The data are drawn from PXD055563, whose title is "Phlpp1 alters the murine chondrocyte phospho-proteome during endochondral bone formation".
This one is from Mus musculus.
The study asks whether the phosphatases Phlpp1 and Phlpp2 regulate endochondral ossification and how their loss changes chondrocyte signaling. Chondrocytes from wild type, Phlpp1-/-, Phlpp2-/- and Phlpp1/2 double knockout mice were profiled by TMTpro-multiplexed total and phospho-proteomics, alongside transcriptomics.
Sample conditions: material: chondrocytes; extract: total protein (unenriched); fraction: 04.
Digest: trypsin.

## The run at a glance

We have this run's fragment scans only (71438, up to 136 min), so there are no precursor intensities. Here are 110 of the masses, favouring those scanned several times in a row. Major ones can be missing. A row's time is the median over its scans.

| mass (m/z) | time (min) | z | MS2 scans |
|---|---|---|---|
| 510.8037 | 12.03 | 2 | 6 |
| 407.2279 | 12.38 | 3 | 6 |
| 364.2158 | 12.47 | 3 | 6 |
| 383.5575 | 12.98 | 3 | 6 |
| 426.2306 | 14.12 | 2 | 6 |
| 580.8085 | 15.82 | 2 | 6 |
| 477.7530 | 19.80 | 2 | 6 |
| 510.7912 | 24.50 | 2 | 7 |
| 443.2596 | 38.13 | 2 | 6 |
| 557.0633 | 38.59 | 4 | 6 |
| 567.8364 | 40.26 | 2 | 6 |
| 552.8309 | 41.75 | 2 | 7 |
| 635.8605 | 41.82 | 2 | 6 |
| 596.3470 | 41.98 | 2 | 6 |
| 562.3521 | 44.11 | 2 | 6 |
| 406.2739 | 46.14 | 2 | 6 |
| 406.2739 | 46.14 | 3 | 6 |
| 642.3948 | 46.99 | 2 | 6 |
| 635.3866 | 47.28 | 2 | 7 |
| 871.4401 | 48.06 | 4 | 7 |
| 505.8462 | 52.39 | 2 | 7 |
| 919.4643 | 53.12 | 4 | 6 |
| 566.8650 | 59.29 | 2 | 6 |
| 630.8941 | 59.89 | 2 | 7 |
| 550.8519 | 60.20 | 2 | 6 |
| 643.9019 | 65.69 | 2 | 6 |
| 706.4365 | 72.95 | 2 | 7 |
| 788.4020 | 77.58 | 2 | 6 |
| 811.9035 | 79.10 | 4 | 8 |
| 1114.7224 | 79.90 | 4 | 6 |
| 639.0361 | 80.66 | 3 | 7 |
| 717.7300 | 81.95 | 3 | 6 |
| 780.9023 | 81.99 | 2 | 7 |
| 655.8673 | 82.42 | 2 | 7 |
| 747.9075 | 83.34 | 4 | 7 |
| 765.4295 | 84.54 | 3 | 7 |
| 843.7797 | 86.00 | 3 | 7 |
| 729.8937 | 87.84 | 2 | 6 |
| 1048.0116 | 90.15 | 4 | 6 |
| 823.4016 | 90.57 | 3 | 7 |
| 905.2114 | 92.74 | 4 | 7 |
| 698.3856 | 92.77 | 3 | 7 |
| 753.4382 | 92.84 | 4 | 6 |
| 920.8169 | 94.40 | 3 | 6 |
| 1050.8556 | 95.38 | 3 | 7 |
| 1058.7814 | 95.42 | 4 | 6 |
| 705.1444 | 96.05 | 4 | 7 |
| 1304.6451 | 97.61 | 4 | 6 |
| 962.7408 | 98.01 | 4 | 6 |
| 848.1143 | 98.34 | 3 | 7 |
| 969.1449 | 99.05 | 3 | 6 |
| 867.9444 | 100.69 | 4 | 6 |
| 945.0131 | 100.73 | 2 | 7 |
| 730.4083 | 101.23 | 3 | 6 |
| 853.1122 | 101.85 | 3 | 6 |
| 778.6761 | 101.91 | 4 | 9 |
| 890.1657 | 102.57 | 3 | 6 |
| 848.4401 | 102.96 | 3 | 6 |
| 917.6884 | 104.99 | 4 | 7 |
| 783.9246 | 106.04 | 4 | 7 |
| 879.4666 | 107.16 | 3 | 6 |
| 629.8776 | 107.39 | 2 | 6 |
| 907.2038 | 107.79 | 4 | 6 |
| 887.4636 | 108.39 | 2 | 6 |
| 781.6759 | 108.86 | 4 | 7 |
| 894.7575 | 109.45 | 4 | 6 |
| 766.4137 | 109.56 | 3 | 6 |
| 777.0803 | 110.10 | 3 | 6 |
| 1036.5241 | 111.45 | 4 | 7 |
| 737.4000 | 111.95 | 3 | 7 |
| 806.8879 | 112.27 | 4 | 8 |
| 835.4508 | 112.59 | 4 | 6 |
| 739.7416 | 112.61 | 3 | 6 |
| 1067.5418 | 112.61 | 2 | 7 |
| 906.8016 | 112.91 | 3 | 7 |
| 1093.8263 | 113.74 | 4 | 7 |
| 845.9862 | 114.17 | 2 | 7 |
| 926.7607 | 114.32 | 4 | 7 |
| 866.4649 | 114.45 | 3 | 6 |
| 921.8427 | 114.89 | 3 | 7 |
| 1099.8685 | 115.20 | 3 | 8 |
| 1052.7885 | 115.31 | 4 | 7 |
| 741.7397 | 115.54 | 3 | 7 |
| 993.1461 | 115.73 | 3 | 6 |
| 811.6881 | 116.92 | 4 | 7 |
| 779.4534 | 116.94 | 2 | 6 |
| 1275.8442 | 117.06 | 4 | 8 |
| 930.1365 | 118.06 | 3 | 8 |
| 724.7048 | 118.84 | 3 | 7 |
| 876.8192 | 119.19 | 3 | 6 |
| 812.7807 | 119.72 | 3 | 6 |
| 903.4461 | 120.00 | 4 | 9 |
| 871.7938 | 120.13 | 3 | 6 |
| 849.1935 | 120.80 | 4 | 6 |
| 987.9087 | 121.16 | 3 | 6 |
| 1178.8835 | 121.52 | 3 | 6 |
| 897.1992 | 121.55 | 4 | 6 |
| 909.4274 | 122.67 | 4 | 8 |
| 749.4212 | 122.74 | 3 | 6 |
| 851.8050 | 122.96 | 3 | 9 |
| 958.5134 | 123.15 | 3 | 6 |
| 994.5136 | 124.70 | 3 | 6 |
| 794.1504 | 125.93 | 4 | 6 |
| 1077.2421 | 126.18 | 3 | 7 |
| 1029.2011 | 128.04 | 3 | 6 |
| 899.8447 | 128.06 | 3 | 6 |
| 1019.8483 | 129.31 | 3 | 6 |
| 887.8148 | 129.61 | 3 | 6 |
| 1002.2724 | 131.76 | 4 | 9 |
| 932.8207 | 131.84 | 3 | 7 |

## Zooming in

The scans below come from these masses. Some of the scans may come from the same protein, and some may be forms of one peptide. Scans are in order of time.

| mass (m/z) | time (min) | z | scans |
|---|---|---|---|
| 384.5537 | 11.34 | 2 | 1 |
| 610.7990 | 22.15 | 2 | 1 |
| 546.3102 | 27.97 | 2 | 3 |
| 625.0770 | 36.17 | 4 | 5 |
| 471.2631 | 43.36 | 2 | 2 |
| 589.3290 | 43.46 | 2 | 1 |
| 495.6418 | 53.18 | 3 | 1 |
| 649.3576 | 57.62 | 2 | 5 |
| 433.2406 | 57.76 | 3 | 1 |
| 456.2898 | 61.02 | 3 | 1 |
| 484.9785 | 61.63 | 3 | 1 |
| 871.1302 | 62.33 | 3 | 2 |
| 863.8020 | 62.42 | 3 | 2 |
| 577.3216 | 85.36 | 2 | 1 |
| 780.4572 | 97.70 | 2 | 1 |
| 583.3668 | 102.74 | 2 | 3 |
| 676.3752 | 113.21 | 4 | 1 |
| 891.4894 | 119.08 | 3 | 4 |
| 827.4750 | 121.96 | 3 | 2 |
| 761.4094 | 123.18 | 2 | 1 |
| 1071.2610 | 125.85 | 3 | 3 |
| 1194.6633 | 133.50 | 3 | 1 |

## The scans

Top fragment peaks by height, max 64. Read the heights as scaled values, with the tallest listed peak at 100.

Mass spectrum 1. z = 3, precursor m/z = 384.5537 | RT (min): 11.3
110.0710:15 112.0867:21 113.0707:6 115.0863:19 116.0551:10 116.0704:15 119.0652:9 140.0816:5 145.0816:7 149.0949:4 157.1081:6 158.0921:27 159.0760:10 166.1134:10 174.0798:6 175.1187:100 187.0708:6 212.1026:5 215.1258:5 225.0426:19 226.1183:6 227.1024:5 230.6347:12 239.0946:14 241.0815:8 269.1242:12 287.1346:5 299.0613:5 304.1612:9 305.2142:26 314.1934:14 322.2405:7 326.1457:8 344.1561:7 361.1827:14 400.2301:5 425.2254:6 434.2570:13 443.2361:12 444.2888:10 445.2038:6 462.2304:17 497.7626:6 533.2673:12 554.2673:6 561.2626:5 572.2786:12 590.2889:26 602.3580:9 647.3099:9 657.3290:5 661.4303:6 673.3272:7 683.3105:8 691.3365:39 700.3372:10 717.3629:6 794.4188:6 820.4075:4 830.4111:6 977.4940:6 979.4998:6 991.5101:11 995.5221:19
Top hit: [TMTpro]-RTGATGER
Reliability: confident, 99%
Protein: Kinesin-like protein KIF21A (Kif21a, Q9QXL2) (or a close relative)
Interpreted peaks:
y1 175.12
y7 691.34
y1-NH3 158.09
y6 590.29
tag ion 305.21
R-NH3 immonium 112.09
y4 462.23
y3 361.18
y5 533.27
y6-H2O 572.28
b3-NH3 602.36
y2 304.16
y3-NH3 344.16
y7-H2O 673.33
y1-H2O 157.11
y4-NH3 445.20
y2-NH3 287.13

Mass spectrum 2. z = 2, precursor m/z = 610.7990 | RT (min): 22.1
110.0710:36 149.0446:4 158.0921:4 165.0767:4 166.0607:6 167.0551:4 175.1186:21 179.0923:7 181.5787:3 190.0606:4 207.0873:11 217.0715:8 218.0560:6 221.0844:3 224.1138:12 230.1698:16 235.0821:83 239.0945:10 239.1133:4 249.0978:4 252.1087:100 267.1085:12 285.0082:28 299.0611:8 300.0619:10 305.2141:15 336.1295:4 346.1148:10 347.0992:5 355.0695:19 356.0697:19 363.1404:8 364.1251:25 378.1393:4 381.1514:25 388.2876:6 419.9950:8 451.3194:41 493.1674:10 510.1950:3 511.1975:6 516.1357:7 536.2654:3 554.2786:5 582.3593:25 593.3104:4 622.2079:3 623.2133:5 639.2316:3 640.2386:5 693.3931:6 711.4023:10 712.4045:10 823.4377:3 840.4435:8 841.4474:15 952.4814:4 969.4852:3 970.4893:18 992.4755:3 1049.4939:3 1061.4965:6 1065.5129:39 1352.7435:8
Top hit: NHEEEMK[TMTpro]
Reliability: confident, 98%
Protein: Keratin, type I cytoskeletal 10 (KRT10, P13645, Homo sapiens) (or a close relative), a common contaminant
Interpreted peaks:
b2 252.11
b2-NH3 235.08
y1 451.32
H immonium 110.07
y2 582.36
b3 381.15
b3-NH3 364.13
tag ion 305.21
int. HE 267.11
a2 224.11
b4-NH3 493.17
y3 711.40
y4 840.44
b3-H2O 363.14
y3-H2O 693.39
int. HE-H2O 249.10
int. HE-CO 239.11
b4 510.20
y5 969.49
b5 639.23
b5-NH3 622.21

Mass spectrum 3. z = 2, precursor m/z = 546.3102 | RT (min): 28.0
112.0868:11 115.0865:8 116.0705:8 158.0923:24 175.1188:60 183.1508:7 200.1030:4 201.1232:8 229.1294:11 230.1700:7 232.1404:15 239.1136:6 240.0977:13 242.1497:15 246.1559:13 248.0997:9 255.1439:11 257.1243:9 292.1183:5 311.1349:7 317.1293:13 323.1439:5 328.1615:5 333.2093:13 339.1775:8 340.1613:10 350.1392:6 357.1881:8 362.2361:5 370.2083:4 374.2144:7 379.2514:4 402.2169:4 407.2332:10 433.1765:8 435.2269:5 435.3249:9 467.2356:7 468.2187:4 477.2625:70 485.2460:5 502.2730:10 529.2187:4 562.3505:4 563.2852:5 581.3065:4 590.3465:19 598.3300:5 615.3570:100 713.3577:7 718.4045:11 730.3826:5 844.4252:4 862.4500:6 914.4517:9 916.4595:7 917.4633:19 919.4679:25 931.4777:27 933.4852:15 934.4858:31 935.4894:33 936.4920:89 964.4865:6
Top hit: [TMTpro]-GDIQQAR
Reliability: confident, 99%
Protein: BAG family molecular chaperone regulator 5 (Bag5, Q8CI32)
Interpreted peaks:
y5 615.36
b2 477.26
y1 175.12
y1-NH3 158.09
b3 590.35
int. IQ 242.15
y2 246.16
b4 718.40
R-NH3 immonium 112.09
y2-NH3 229.13
y4 502.27
int. QQ 257.12
y3-NH3 357.19
y6-NH3 713.36
y3 374.21
y5-NH3 598.33
y6 730.38
int. QQA 328.16
b1 362.24
y4-NH3 485.25
int. QA 200.10
int. IQQ 370.21
a3 562.35

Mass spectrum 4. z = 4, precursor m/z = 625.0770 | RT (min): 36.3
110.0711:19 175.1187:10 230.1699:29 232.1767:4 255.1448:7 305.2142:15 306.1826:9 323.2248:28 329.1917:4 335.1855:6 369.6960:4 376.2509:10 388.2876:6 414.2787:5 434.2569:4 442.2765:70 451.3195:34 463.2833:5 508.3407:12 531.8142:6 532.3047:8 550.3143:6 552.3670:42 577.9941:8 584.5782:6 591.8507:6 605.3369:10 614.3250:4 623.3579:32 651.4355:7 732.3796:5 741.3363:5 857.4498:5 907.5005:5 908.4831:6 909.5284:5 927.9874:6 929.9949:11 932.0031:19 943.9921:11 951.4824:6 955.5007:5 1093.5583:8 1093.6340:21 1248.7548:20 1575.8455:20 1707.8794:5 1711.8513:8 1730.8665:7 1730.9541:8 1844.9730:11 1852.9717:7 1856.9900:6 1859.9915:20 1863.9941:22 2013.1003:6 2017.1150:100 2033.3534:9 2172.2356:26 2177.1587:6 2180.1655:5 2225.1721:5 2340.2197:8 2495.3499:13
Top hit: no peptide assigned

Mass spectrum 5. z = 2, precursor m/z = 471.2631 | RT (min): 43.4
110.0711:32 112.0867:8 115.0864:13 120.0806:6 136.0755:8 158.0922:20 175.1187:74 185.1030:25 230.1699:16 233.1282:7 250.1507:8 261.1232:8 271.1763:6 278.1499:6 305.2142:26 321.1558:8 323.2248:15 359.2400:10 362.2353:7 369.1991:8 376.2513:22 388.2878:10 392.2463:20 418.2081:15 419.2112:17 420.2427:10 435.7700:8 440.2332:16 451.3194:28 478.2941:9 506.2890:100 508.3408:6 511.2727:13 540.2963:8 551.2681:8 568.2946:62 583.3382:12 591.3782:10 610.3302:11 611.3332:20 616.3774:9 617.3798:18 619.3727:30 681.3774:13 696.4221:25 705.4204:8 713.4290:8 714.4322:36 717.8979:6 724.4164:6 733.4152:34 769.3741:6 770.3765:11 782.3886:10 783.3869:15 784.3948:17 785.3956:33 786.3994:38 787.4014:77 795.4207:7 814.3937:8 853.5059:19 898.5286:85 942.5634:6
Top hit: not identified

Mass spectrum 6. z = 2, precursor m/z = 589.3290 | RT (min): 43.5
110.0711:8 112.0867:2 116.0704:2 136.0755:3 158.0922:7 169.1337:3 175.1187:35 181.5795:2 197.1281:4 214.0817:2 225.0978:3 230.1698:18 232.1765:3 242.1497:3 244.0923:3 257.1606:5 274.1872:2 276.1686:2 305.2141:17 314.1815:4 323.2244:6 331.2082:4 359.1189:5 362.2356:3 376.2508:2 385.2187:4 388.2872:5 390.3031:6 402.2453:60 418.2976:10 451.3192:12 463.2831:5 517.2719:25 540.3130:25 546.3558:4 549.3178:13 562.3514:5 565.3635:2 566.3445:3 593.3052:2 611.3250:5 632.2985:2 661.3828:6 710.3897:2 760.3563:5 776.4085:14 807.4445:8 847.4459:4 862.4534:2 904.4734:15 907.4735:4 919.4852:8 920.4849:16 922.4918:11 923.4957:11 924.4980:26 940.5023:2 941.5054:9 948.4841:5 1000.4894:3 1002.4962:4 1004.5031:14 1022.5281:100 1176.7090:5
Top hit: [TMTpro]-IQN[Deamidated]DAGVR
Reliability: confident, 99%
Protein: Far upstream element-binding protein 2 (Khsrp, Q3U0V1) (or a close relative)
Interpreted peaks:
y4 402.25
y1 175.12
y5 517.27
tag ion 305.21
b6 904.47
b4 776.41
b1 418.30
y1-NH3 158.09
a1 390.30
b3 661.38
int. QN[Deamidated]D 359.12
y7 760.36
y2-NH3 257.16
y4-NH3 385.22
b2 546.36
y3 331.21
y3-NH3 314.18
b5 847.45
int. DAG 244.09
y6 632.30
y2 274.19
R-NH3 immonium 112.09

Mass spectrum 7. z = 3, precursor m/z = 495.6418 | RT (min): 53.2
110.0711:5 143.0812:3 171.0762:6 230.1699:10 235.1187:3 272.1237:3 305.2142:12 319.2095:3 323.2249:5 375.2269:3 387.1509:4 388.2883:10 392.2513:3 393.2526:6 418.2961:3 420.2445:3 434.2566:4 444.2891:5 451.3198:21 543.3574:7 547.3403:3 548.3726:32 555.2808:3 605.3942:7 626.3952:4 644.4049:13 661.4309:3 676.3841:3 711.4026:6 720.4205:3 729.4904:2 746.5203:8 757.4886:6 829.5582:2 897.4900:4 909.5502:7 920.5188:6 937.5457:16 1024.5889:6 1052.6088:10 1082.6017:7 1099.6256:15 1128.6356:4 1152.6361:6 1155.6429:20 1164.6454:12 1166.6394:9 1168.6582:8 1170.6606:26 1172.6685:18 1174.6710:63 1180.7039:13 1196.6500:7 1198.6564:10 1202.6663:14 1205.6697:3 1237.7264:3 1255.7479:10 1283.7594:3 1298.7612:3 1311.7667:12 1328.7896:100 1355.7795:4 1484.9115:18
Top hit: [TMTpro]-RVTIM[Dioxidation]PK[TMTpro]
Reliability: fairly confident, 90%
Protein: Histone H3.3 (H3-3a, P84244) (or a close relative)
Interpreted peaks:
y2 548.37
y1 451.32
precursor 1484.91
b5 937.55
b3-NH3 644.40
tag ion 305.21
a5 909.55
b2-NH3 543.36
b5-NH3 920.52
b4-NH3 757.49
y3 711.40
b3 661.43

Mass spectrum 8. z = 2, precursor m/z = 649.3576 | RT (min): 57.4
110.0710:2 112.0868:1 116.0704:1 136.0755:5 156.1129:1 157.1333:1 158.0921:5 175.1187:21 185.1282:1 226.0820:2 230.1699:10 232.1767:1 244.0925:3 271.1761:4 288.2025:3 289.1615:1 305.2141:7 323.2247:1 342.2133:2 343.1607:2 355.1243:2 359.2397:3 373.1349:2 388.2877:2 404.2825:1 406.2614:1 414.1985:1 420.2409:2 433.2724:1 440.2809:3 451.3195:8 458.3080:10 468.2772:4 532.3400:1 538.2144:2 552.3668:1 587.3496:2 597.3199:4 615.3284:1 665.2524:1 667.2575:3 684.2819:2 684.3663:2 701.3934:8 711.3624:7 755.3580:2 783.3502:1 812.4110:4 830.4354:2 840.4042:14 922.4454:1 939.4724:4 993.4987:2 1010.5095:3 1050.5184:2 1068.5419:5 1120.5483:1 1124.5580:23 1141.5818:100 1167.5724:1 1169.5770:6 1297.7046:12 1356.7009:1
Top hit: [TMTpro]-YENEVALR
Reliability: confident, 99%
Protein: Keratin, type I cytoskeletal 10 (KRT10, P13645, Homo sapiens) (or a close relative), a common contaminant
Interpreted peaks:
y1 175.12
b4 840.40
precursor 1297.70
y4 458.31
y6 701.39
tag ion 305.21
b3 711.36
Y immonium 136.08
y1-NH3 158.09
b5 939.47
b2 597.32
b1 468.28
a4 812.41
y2-NH3 271.18
a1 440.28
y3 359.24
b6 1010.51
y2 288.20
y3-NH3 342.21
y7 830.44
y6-NH3 684.37
int. ENE 373.13
int. NEV 343.16
int. ENE-H2O 355.12
y5 587.35
int. NEVA 414.20
b5-NH3 922.45
R-NH3 immonium 112.09

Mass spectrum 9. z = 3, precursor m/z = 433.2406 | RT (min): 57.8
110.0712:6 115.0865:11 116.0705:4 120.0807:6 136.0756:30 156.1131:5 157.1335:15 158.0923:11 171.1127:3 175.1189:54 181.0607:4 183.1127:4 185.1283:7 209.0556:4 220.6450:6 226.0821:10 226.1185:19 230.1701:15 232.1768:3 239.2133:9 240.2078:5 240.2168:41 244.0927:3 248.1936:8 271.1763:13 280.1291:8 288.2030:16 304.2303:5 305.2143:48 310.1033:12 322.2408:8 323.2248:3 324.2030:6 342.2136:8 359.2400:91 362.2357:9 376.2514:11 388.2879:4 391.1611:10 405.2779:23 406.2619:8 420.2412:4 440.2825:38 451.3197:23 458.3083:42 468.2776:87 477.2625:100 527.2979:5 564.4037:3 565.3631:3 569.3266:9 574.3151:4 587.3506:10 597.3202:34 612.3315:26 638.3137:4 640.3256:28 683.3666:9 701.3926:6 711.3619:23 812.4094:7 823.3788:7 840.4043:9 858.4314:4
Same neutral mass as scan 8, at another charge and at about the same time. The peaks in common include that scan's b3, b4, y1, y2, y3, y4, y5 and y6.
Top hit: [TMTpro]-YENEVALR
Reliability: confident, 99%
Protein: Keratin, type I cytoskeletal 10 (KRT10, P13645, Homo sapiens) (or a close relative), a common contaminant
Interpreted peaks:
y3 359.24
b1 468.28
y1 175.12
tag ion 305.21
y4 458.31
a1 440.28
b2 597.32
Y immonium 136.08
b3 711.36
y2 288.20
int. AL-CO 157.13
y2-NH3 271.18
y1-NH3 158.09
y5 587.35
int. EN-H2O 226.08
a3 683.37
a2 569.33
b4 840.40
y3-NH3 342.21
b4-NH3 823.38
int. AL 185.13
a4 812.41
y6 701.39
int. EN 244.09
int. VA 171.11

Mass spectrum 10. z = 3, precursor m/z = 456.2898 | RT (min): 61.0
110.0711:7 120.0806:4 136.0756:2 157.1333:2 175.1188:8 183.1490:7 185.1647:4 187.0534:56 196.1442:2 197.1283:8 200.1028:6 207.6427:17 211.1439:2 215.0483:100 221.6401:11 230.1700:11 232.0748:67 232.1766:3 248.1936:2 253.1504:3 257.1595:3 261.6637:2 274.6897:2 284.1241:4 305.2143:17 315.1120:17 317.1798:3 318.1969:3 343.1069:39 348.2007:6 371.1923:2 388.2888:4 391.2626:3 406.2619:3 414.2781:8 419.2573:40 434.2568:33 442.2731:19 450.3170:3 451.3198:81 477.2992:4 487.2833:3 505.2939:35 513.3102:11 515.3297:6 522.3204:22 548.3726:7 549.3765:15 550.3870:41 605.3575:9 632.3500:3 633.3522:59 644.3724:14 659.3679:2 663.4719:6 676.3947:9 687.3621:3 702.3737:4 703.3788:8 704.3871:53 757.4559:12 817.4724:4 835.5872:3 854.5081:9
Top hit: [TMTpro]-EAQALVK[TMTpro]
Reliability: confident, 99%
Protein: BAG family molecular chaperone regulator 5 (Bag5, Q8CI32)
Interpreted peaks:
y1 451.32
b3 633.35
b4 704.39
y2 550.39
b2 505.29
b1 434.26
tag ion 305.21
a4 676.39
a3 605.36
y3 663.47
b5 817.47
a2 477.30
b2-H2O 487.28
a1 406.26
b4-NH3 687.36

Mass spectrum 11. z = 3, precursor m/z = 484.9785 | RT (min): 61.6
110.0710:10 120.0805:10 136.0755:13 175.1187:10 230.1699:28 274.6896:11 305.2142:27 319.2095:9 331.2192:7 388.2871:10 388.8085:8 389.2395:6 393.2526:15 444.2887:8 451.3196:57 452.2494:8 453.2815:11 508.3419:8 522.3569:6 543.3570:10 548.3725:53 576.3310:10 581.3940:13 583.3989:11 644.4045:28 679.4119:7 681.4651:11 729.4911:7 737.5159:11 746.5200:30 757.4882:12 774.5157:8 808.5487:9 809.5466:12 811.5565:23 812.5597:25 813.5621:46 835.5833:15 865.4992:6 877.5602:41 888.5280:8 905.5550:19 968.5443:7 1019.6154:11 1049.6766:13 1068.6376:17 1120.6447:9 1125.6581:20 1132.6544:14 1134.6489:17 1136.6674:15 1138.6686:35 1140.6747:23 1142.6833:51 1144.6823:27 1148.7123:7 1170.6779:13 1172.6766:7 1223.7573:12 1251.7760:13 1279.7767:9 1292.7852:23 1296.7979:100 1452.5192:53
Compared with scan 7, the neutral mass is about 31.99 Da lighter. Recurring here: that scan's y1 and y2. Shifted by that mass: scan 7's b5 to 905.56, y3 to 679.41.
Top hit: [TMTpro]-RVTIMPK[TMTpro]
Reliability: confident, 99%
Protein: Histone H3.3 (H3-3a, P84244) (or a close relative)
Interpreted peaks:
y1 451.32
y2 548.37
a5 877.56
a4 746.52
b3-NH3 644.40
tag ion 305.21
b5 905.56
b4-NH3 757.49
b5++ 453.28
y2++ 274.69
b2-NH3 543.36
b4 774.52
b5-NH3 888.53
b3++ 331.22
y3 679.41

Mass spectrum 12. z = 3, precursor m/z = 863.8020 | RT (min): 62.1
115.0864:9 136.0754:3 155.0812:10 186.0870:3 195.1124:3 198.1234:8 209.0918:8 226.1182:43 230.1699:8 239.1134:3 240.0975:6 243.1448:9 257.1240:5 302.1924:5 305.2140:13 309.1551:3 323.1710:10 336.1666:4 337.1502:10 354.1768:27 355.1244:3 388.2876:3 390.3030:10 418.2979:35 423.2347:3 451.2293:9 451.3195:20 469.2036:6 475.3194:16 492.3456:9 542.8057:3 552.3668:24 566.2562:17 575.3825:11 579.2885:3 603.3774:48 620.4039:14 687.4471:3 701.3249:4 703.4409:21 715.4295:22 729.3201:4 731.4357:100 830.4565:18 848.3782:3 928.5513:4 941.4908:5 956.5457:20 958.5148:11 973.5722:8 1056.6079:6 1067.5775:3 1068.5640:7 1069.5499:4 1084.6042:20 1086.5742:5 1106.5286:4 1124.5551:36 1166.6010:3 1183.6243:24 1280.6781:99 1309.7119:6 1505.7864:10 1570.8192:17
Top hit: [TMTpro]-IGQQPQQPGAPPQQDYTK[TMTpro]
Reliability: confident, 99%
Protein: Far upstream element-binding protein 2 (Khsrp, Q3U0V1)
Interpreted peaks:
b4 731.44
y8 1280.68
b3 603.38
int. QP 226.12
b1 418.30
int. QQP 354.18
y7 1183.62
y2 552.37
y3 715.43
a4 703.44
y1 451.32
b7 1084.60
b6 956.55
y4 830.46
int. PPQQD 566.26
b2 475.32
tag ion 305.21
a3 575.38
y5 958.51
int. PPQ 323.17
int. PG 155.08
y11 1505.79
a1 390.30
int. PQQP 451.23
int. QP-CO 198.12
y6-H2O 1068.56
b10 1309.71
int. PQQD 469.20
a7 1056.61
y5-NH3 941.49
int. QQ 257.12
y6 1086.57
a6 928.55
y6-NH3 1069.55
int. PPQQDY 729.32
int. GQ 186.09
Y immonium 136.08
y7-NH3 1166.60
int. PQQPGA 579.29
int. PP 195.11
b7-NH3 1067.58

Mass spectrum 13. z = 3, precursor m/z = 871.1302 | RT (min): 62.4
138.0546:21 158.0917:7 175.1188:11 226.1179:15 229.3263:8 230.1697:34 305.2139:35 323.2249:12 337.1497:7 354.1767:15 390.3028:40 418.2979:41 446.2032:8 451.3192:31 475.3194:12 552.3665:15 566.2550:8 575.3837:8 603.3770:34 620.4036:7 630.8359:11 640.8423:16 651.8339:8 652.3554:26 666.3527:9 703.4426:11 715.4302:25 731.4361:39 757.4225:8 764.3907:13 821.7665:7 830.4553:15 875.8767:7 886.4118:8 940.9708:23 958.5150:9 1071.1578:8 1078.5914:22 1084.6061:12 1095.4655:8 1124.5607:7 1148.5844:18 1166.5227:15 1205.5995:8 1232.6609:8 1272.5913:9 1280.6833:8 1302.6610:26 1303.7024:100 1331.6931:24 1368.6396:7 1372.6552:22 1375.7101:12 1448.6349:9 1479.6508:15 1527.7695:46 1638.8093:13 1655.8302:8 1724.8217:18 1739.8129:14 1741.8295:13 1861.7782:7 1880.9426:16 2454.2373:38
Top hit: unknown

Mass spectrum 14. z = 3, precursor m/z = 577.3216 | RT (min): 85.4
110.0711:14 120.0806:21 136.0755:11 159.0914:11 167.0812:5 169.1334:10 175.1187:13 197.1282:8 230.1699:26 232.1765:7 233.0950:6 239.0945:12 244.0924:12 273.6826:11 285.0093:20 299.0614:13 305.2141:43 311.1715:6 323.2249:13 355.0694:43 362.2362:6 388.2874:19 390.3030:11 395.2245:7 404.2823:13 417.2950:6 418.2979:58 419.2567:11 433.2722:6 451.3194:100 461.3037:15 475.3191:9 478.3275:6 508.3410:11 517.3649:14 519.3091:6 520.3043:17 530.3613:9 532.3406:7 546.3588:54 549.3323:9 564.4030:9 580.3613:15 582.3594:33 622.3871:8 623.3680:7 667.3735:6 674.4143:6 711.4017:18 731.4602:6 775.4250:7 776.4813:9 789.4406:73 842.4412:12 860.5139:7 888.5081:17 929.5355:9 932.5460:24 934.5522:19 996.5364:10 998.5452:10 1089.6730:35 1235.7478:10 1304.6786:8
Top hit: [TMTpro]-LQQDVMEMK[TMTpro]
Reliability: confident, 99%
Protein: Kinesin-like protein KIF21A (Kif21a, Q9QXL2)
Interpreted peaks:
y1 451.32
b4 789.44
b1 418.30
b2 546.36
tag ion 305.21
y2 582.36
y3 711.40
b5 888.51
y4 842.44
a1 390.30
a5 860.51
b3 674.41

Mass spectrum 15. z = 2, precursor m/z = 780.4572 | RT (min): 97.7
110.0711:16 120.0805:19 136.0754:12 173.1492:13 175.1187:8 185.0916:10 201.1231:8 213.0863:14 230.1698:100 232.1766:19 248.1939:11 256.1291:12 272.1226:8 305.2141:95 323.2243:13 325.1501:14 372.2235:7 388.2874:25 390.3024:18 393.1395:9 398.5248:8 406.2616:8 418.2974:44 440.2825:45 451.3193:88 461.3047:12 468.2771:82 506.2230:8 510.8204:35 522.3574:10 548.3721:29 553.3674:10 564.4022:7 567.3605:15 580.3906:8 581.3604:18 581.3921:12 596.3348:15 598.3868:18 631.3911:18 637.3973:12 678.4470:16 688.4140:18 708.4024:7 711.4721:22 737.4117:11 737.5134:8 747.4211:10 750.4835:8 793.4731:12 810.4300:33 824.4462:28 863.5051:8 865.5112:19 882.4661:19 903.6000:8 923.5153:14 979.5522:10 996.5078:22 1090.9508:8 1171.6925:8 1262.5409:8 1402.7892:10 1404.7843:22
Top hit: [TMTpro]-LYNDLWK[TMTpro]
Reliability: confident, 99%
Protein: Conserved oligomeric Golgi complex subunit 5 (Cog5, Q8C0L8)
Interpreted peaks:
tag ion 305.21
y1 451.32
b1 418.30
b4 810.43
y4 865.51
b2 581.36
a1 390.30
b5 923.52
Y immonium 136.08
y2 637.40
a2 553.37
y5 979.55
int. YND 393.14
y3 750.48
int. YNDL 506.22

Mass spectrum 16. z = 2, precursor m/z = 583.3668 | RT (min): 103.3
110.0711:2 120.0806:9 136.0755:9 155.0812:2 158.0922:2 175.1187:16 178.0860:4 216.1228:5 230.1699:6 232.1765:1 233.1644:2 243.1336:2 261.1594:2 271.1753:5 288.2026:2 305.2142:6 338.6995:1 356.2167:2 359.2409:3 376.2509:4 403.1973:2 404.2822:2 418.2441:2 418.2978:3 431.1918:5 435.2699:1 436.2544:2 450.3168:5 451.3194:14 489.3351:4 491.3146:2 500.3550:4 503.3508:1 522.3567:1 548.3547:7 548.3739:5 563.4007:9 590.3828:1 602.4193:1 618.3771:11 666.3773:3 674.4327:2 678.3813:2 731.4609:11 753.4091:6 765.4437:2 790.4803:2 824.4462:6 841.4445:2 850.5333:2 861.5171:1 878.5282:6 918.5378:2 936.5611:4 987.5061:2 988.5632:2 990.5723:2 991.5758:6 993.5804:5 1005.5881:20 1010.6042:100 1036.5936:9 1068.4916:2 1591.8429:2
Top hit: [TMTpro]-AIELFIR
Reliability: confident, 99%
Protein: Conserved oligomeric Golgi complex subunit 5 (Cog5, Q8C0L8)
Interpreted peaks:
y1 175.12
b4 731.46
b3 618.38
F immonium 120.08
y4 548.35
b5 878.53
tag ion 305.21
y2-NH3 271.18
b2 489.34
b1 376.25
y1-NH3 158.09
y3-NH3 418.24
y6 790.48
int. IEL 356.22
a5 850.53
y2 288.20
a3 590.38
y3 435.27

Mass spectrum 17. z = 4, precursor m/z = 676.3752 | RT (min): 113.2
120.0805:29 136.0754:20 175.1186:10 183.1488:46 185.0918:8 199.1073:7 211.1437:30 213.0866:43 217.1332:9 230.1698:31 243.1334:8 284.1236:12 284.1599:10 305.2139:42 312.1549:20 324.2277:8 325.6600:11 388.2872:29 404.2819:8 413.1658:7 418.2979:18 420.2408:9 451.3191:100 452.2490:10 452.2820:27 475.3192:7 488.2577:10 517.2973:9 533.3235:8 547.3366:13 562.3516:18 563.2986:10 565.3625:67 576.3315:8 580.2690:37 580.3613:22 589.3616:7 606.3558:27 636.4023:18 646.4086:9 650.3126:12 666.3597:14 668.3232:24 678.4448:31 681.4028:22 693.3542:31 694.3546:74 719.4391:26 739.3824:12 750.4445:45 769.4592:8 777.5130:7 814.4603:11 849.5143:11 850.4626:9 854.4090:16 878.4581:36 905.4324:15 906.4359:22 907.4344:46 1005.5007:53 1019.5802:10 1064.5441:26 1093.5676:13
Top hit: [TMTpro]-M[Oxidation]ESPIPILPLPTPDAETEK[TMTpro]
Reliability: fairly confident, 90%
Protein: Septin-5 (Septin5, Q9Z2Q6)
Interpreted peaks:
y1 451.32
tag ion 305.21
b5 878.46
b3 668.32
y3 681.40
y2 580.36
y2-H2O 562.35
y7 1093.57
int. PDA 284.12
b3-H2O 650.31
b5-CH4SO 814.46
b1 452.25
a5 850.46
int. IPI 324.23
int. PDAE 413.17
Apparently also in the isolation window: [TMTpro]-DC[Carbamidomethyl]IPDVLEVINK[TMTpro], 3+, precursor 675.05. Ions: y2 565.36, b2 580.27, y3 678.44, b3 693.35, y4 777.51, b5 905.43

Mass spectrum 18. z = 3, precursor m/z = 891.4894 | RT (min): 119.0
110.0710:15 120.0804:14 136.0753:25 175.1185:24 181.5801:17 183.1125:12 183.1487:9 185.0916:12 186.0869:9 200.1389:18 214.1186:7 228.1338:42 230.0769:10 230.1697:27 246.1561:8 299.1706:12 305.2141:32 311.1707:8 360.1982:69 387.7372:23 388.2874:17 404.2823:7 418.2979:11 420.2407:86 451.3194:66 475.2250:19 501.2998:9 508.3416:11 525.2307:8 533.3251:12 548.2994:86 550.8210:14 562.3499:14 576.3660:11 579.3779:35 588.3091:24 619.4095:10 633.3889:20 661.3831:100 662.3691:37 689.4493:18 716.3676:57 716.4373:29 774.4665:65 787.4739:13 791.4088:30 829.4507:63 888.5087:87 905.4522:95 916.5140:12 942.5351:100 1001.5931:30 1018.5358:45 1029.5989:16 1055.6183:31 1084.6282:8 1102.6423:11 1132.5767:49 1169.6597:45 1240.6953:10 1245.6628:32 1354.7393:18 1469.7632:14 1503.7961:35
Top hit: [TMTpro]-N[Deamidated]QILNLTTDNANILLQIDNAR
Reliability: confident, 99%
Protein: Keratin, type I cytoskeletal 10 (KRT10, P13645, Homo sapiens) (or a close relative), a common contaminant
Interpreted peaks:
y8 942.54
b3 661.38
b5 888.51
b2 548.30
b1 420.24
y3 360.20
b4 774.47
y7 829.45
y6 716.37
y10 1169.66
int. LN 228.13
b11 1503.80
tag ion 305.21
y9 1055.62
b6 1001.59
y1 175.12
y5 588.31
a3 633.39
y4 475.23
y12 1354.74
int. LN-CO 200.14
y13 1469.76
int. ANI 299.17
b7 1102.64
y11 1240.70
int. DN 230.08
int. NA 186.09
b7-H2O 1084.63
y2 246.16

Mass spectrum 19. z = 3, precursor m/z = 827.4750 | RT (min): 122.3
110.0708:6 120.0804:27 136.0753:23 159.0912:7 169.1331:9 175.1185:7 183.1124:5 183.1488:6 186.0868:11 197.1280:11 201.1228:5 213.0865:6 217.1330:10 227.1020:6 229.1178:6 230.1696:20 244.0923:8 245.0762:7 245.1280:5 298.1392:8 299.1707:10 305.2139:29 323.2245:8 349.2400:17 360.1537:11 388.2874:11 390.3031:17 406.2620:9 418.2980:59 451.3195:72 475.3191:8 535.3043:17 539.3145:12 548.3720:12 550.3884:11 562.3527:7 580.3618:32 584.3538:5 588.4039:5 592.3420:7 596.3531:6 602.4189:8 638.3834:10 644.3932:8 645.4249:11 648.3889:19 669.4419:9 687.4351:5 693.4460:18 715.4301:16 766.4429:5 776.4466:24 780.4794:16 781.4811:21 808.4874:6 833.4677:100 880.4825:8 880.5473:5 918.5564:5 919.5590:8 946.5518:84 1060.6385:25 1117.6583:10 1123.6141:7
Top hit: [TMTpro]-TELQGLIGQLDEVSLEK[TMTpro]
Reliability: confident, 99%
Protein: BAG family molecular chaperone regulator 5 (Bag5, Q8CI32)
Interpreted peaks:
b5 833.47
b6 946.55
y1 451.32
y2 580.36
tag ion 305.21
b4 776.45
b3 648.39
y3 693.45
b2 535.30
y4 780.48
int. QG 186.09
int. LQG 299.17
b1 406.26
y7 1123.61
int. DE 245.08
y2-H2O 562.35
int. LD 229.12
int. SL 201.12
int. SL-H2O 183.11
a6 918.56

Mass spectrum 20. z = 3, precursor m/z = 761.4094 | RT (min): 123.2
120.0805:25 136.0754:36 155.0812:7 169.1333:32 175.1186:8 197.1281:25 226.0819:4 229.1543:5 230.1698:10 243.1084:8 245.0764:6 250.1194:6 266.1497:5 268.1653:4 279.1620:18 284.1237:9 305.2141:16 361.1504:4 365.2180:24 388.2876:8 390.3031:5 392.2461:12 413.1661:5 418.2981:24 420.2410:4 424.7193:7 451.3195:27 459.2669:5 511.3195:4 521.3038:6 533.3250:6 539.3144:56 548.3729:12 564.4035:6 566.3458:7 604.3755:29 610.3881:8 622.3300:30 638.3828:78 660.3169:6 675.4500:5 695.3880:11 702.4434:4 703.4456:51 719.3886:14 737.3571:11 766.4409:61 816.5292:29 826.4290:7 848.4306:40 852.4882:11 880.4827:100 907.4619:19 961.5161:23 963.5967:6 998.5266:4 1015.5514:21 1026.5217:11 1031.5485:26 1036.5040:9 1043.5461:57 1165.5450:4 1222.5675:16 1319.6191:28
Top hit: [TMTpro]-LWVIFPGEEGLDYGGVAR
Reliability: confident, 99%
Protein: E3 ubiquitin-protein ligase Itchy (Itch, Q8C863)
Interpreted peaks:
b3 703.45
Y immonium 136.08
y6 622.33
b4 816.53
b2 604.38
y13 1319.62
F immonium 120.08
b1 418.30
y9 907.46
tag ion 305.21
y12 1222.57
y7 737.36
y10 1036.50
int. PGE 284.12
y1 175.12
b5 963.60
y13++ 660.32
y5 459.27
a1 390.30
a3 675.45
int. PGEE 413.17
y11 1165.55
Apparently also in the isolation window: [TMTpro]-DLADELALVDVMEDK[TMTpro], 3+, precursor 762.08. Ions: y1 451.32, b2 533.33, y2 566.35, y3 695.39, b4 719.39, y4 826.43, b5 848.43, b6 961.52

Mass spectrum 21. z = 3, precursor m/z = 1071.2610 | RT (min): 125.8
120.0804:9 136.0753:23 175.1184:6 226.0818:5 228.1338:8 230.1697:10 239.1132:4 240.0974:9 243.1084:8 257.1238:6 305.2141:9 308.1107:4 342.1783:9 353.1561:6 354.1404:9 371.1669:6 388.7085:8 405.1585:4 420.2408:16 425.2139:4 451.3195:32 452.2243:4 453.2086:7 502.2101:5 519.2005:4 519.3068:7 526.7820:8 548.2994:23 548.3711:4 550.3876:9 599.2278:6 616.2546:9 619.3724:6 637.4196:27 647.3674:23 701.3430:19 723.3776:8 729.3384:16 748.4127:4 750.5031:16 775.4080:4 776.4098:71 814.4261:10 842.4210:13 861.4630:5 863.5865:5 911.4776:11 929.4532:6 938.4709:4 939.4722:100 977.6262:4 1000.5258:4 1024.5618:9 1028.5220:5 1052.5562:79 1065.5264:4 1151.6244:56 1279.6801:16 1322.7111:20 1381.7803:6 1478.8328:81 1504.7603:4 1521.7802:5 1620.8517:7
Top hit: [TMTpro]-DQVEYLVQQNVIPPFC[Carbamidomethyl]NLLSVK[TMTpro]
Reliability: confident, 99%
Protein: Importin subunit alpha-4 (Kpna3, O35344)
Interpreted peaks:
b5 939.47
y10 1478.83
b6 1052.56
b4 776.41
b7 1151.62
y1 451.32
y3 637.42
b3 647.37
Y immonium 136.08
b2 548.30
y4 750.50
b8 1279.68
b1 420.24
int. PPFC[Carbamidomethyl]NL 729.34
a5 911.48
tag ion 305.21
int. QNV 342.18
int. PPFC[Carbamidomethyl]N 616.25
y2 550.39
a6 1024.56
F immonium 120.08
int. QV 228.13
int. QN 243.11
b11 1620.85
a3 619.37
int. QQN 371.17
int. QQ 257.12
y9 1381.78
int. PPFC[Carbamidomethyl] 502.21
b10 1521.78
y5 863.59
b10-NH3 1504.76
int. PFC[Carbamidomethyl] 405.16
y6 977.63
a4 748.41
int. PFC[Carbamidomethyl]N 519.20

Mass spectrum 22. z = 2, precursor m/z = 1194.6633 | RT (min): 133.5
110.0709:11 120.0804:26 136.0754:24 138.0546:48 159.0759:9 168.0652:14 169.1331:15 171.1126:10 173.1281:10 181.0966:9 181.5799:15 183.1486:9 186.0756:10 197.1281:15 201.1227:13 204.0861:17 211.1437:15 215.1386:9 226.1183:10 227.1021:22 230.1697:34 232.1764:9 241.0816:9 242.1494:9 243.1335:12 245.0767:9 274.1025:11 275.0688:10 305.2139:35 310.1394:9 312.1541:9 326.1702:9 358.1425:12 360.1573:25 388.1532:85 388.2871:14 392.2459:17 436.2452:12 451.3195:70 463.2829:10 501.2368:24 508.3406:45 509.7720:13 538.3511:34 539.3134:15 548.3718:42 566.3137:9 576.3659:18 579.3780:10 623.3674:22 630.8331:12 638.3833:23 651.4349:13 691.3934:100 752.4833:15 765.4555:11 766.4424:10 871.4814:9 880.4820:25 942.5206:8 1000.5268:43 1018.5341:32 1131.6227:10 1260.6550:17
Top hit: unknown

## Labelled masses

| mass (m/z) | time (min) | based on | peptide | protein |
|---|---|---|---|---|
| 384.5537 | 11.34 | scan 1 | [TMTpro]-RTGATGER | Kif21a (or a close relative) |
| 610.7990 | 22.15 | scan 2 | NHEEEMK[TMTpro] | KRT10 of Homo sapiens (or a close relative), a contaminant |
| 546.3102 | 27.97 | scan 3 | [TMTpro]-GDIQQAR | Bag5 |
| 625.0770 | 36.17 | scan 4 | unassigned | - |
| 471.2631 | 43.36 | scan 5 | unassigned | - |
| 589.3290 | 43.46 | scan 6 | [TMTpro]-IQN[Deamidated]DAGVR | Khsrp (or a close relative) |
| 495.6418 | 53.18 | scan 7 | [TMTpro]-RVTIM[Dioxidation]PK[TMTpro] | H3-3a (or a close relative) |
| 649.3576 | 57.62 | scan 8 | [TMTpro]-YENEVALR | KRT10 of Homo sapiens (or a close relative), a contaminant |
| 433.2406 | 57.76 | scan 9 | [TMTpro]-YENEVALR | KRT10 of Homo sapiens (or a close relative), a contaminant |
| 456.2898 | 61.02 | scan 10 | [TMTpro]-EAQALVK[TMTpro] | Bag5 |
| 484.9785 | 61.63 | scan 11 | [TMTpro]-RVTIMPK[TMTpro] | H3-3a (or a close relative) |
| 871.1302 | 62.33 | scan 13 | unassigned | - |
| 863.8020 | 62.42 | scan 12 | [TMTpro]-IGQQPQQPGAPPQQDYTK[TMTpro] | Khsrp |
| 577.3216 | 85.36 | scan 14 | [TMTpro]-LQQDVMEMK[TMTpro] | Kif21a |
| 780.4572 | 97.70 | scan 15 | [TMTpro]-LYNDLWK[TMTpro] | Cog5 |
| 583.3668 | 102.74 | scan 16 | [TMTpro]-AIELFIR | Cog5 |
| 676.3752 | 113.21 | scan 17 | [TMTpro]-M[Oxidation]ESPIPILPLPTPDAETEK[TMTpro] | Septin5 |
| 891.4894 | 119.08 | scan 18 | [TMTpro]-N[Deamidated]QILNLTTDNANILLQIDNAR | KRT10 of Homo sapiens (or a close relative), a contaminant |
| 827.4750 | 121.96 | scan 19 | [TMTpro]-TELQGLIGQLDEVSLEK[TMTpro] | Bag5 |
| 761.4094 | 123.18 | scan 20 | [TMTpro]-LWVIFPGEEGLDYGGVAR | Itch |
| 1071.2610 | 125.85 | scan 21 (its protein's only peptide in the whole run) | [TMTpro]-DQVEYLVQQNVIPPFC[Carbamidomethyl]NLLSVK[TMTpro] | Kpna3 (rests on one peptide) |
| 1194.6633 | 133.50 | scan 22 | unassigned | - |

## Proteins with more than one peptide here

- Scans 1 and 14: 2 peptides of Kinesin-like protein KIF21A (Kif21a, Q9QXL2). These scans cover residues 283-290 and 761-769 of its 1672 residues. 1 of the peptides could also come from a close relative.
- Scans 2, 8, 9 and 18: 3 peptides of Keratin, type I cytoskeletal 10 (KRT10, P13645, Homo sapiens), a common contaminant. These scans cover residues 208-228, 238-245 and 286-292 of its 584 residues. 1 of the peptides could also come from a close relative.
- Scans 3, 10 and 19: 3 peptides of BAG family molecular chaperone regulator 5 (Bag5, Q8CI32). These scans cover residues 62-68, 100-106 and 308-324 of its 447 residues.
- Scans 6 and 12: 2 peptides of Far upstream element-binding protein 2 (Khsrp, Q3U0V1). These scans cover residues 349-356 and 630-647 of its 748 residues. 1 of the peptides could also come from a close relative.
- Scans 15 and 16: 2 peptides of Conserved oligomeric Golgi complex subunit 5 (Cog5, Q8C0L8). These scans cover residues 388-394 and 669-675 of its 829 residues.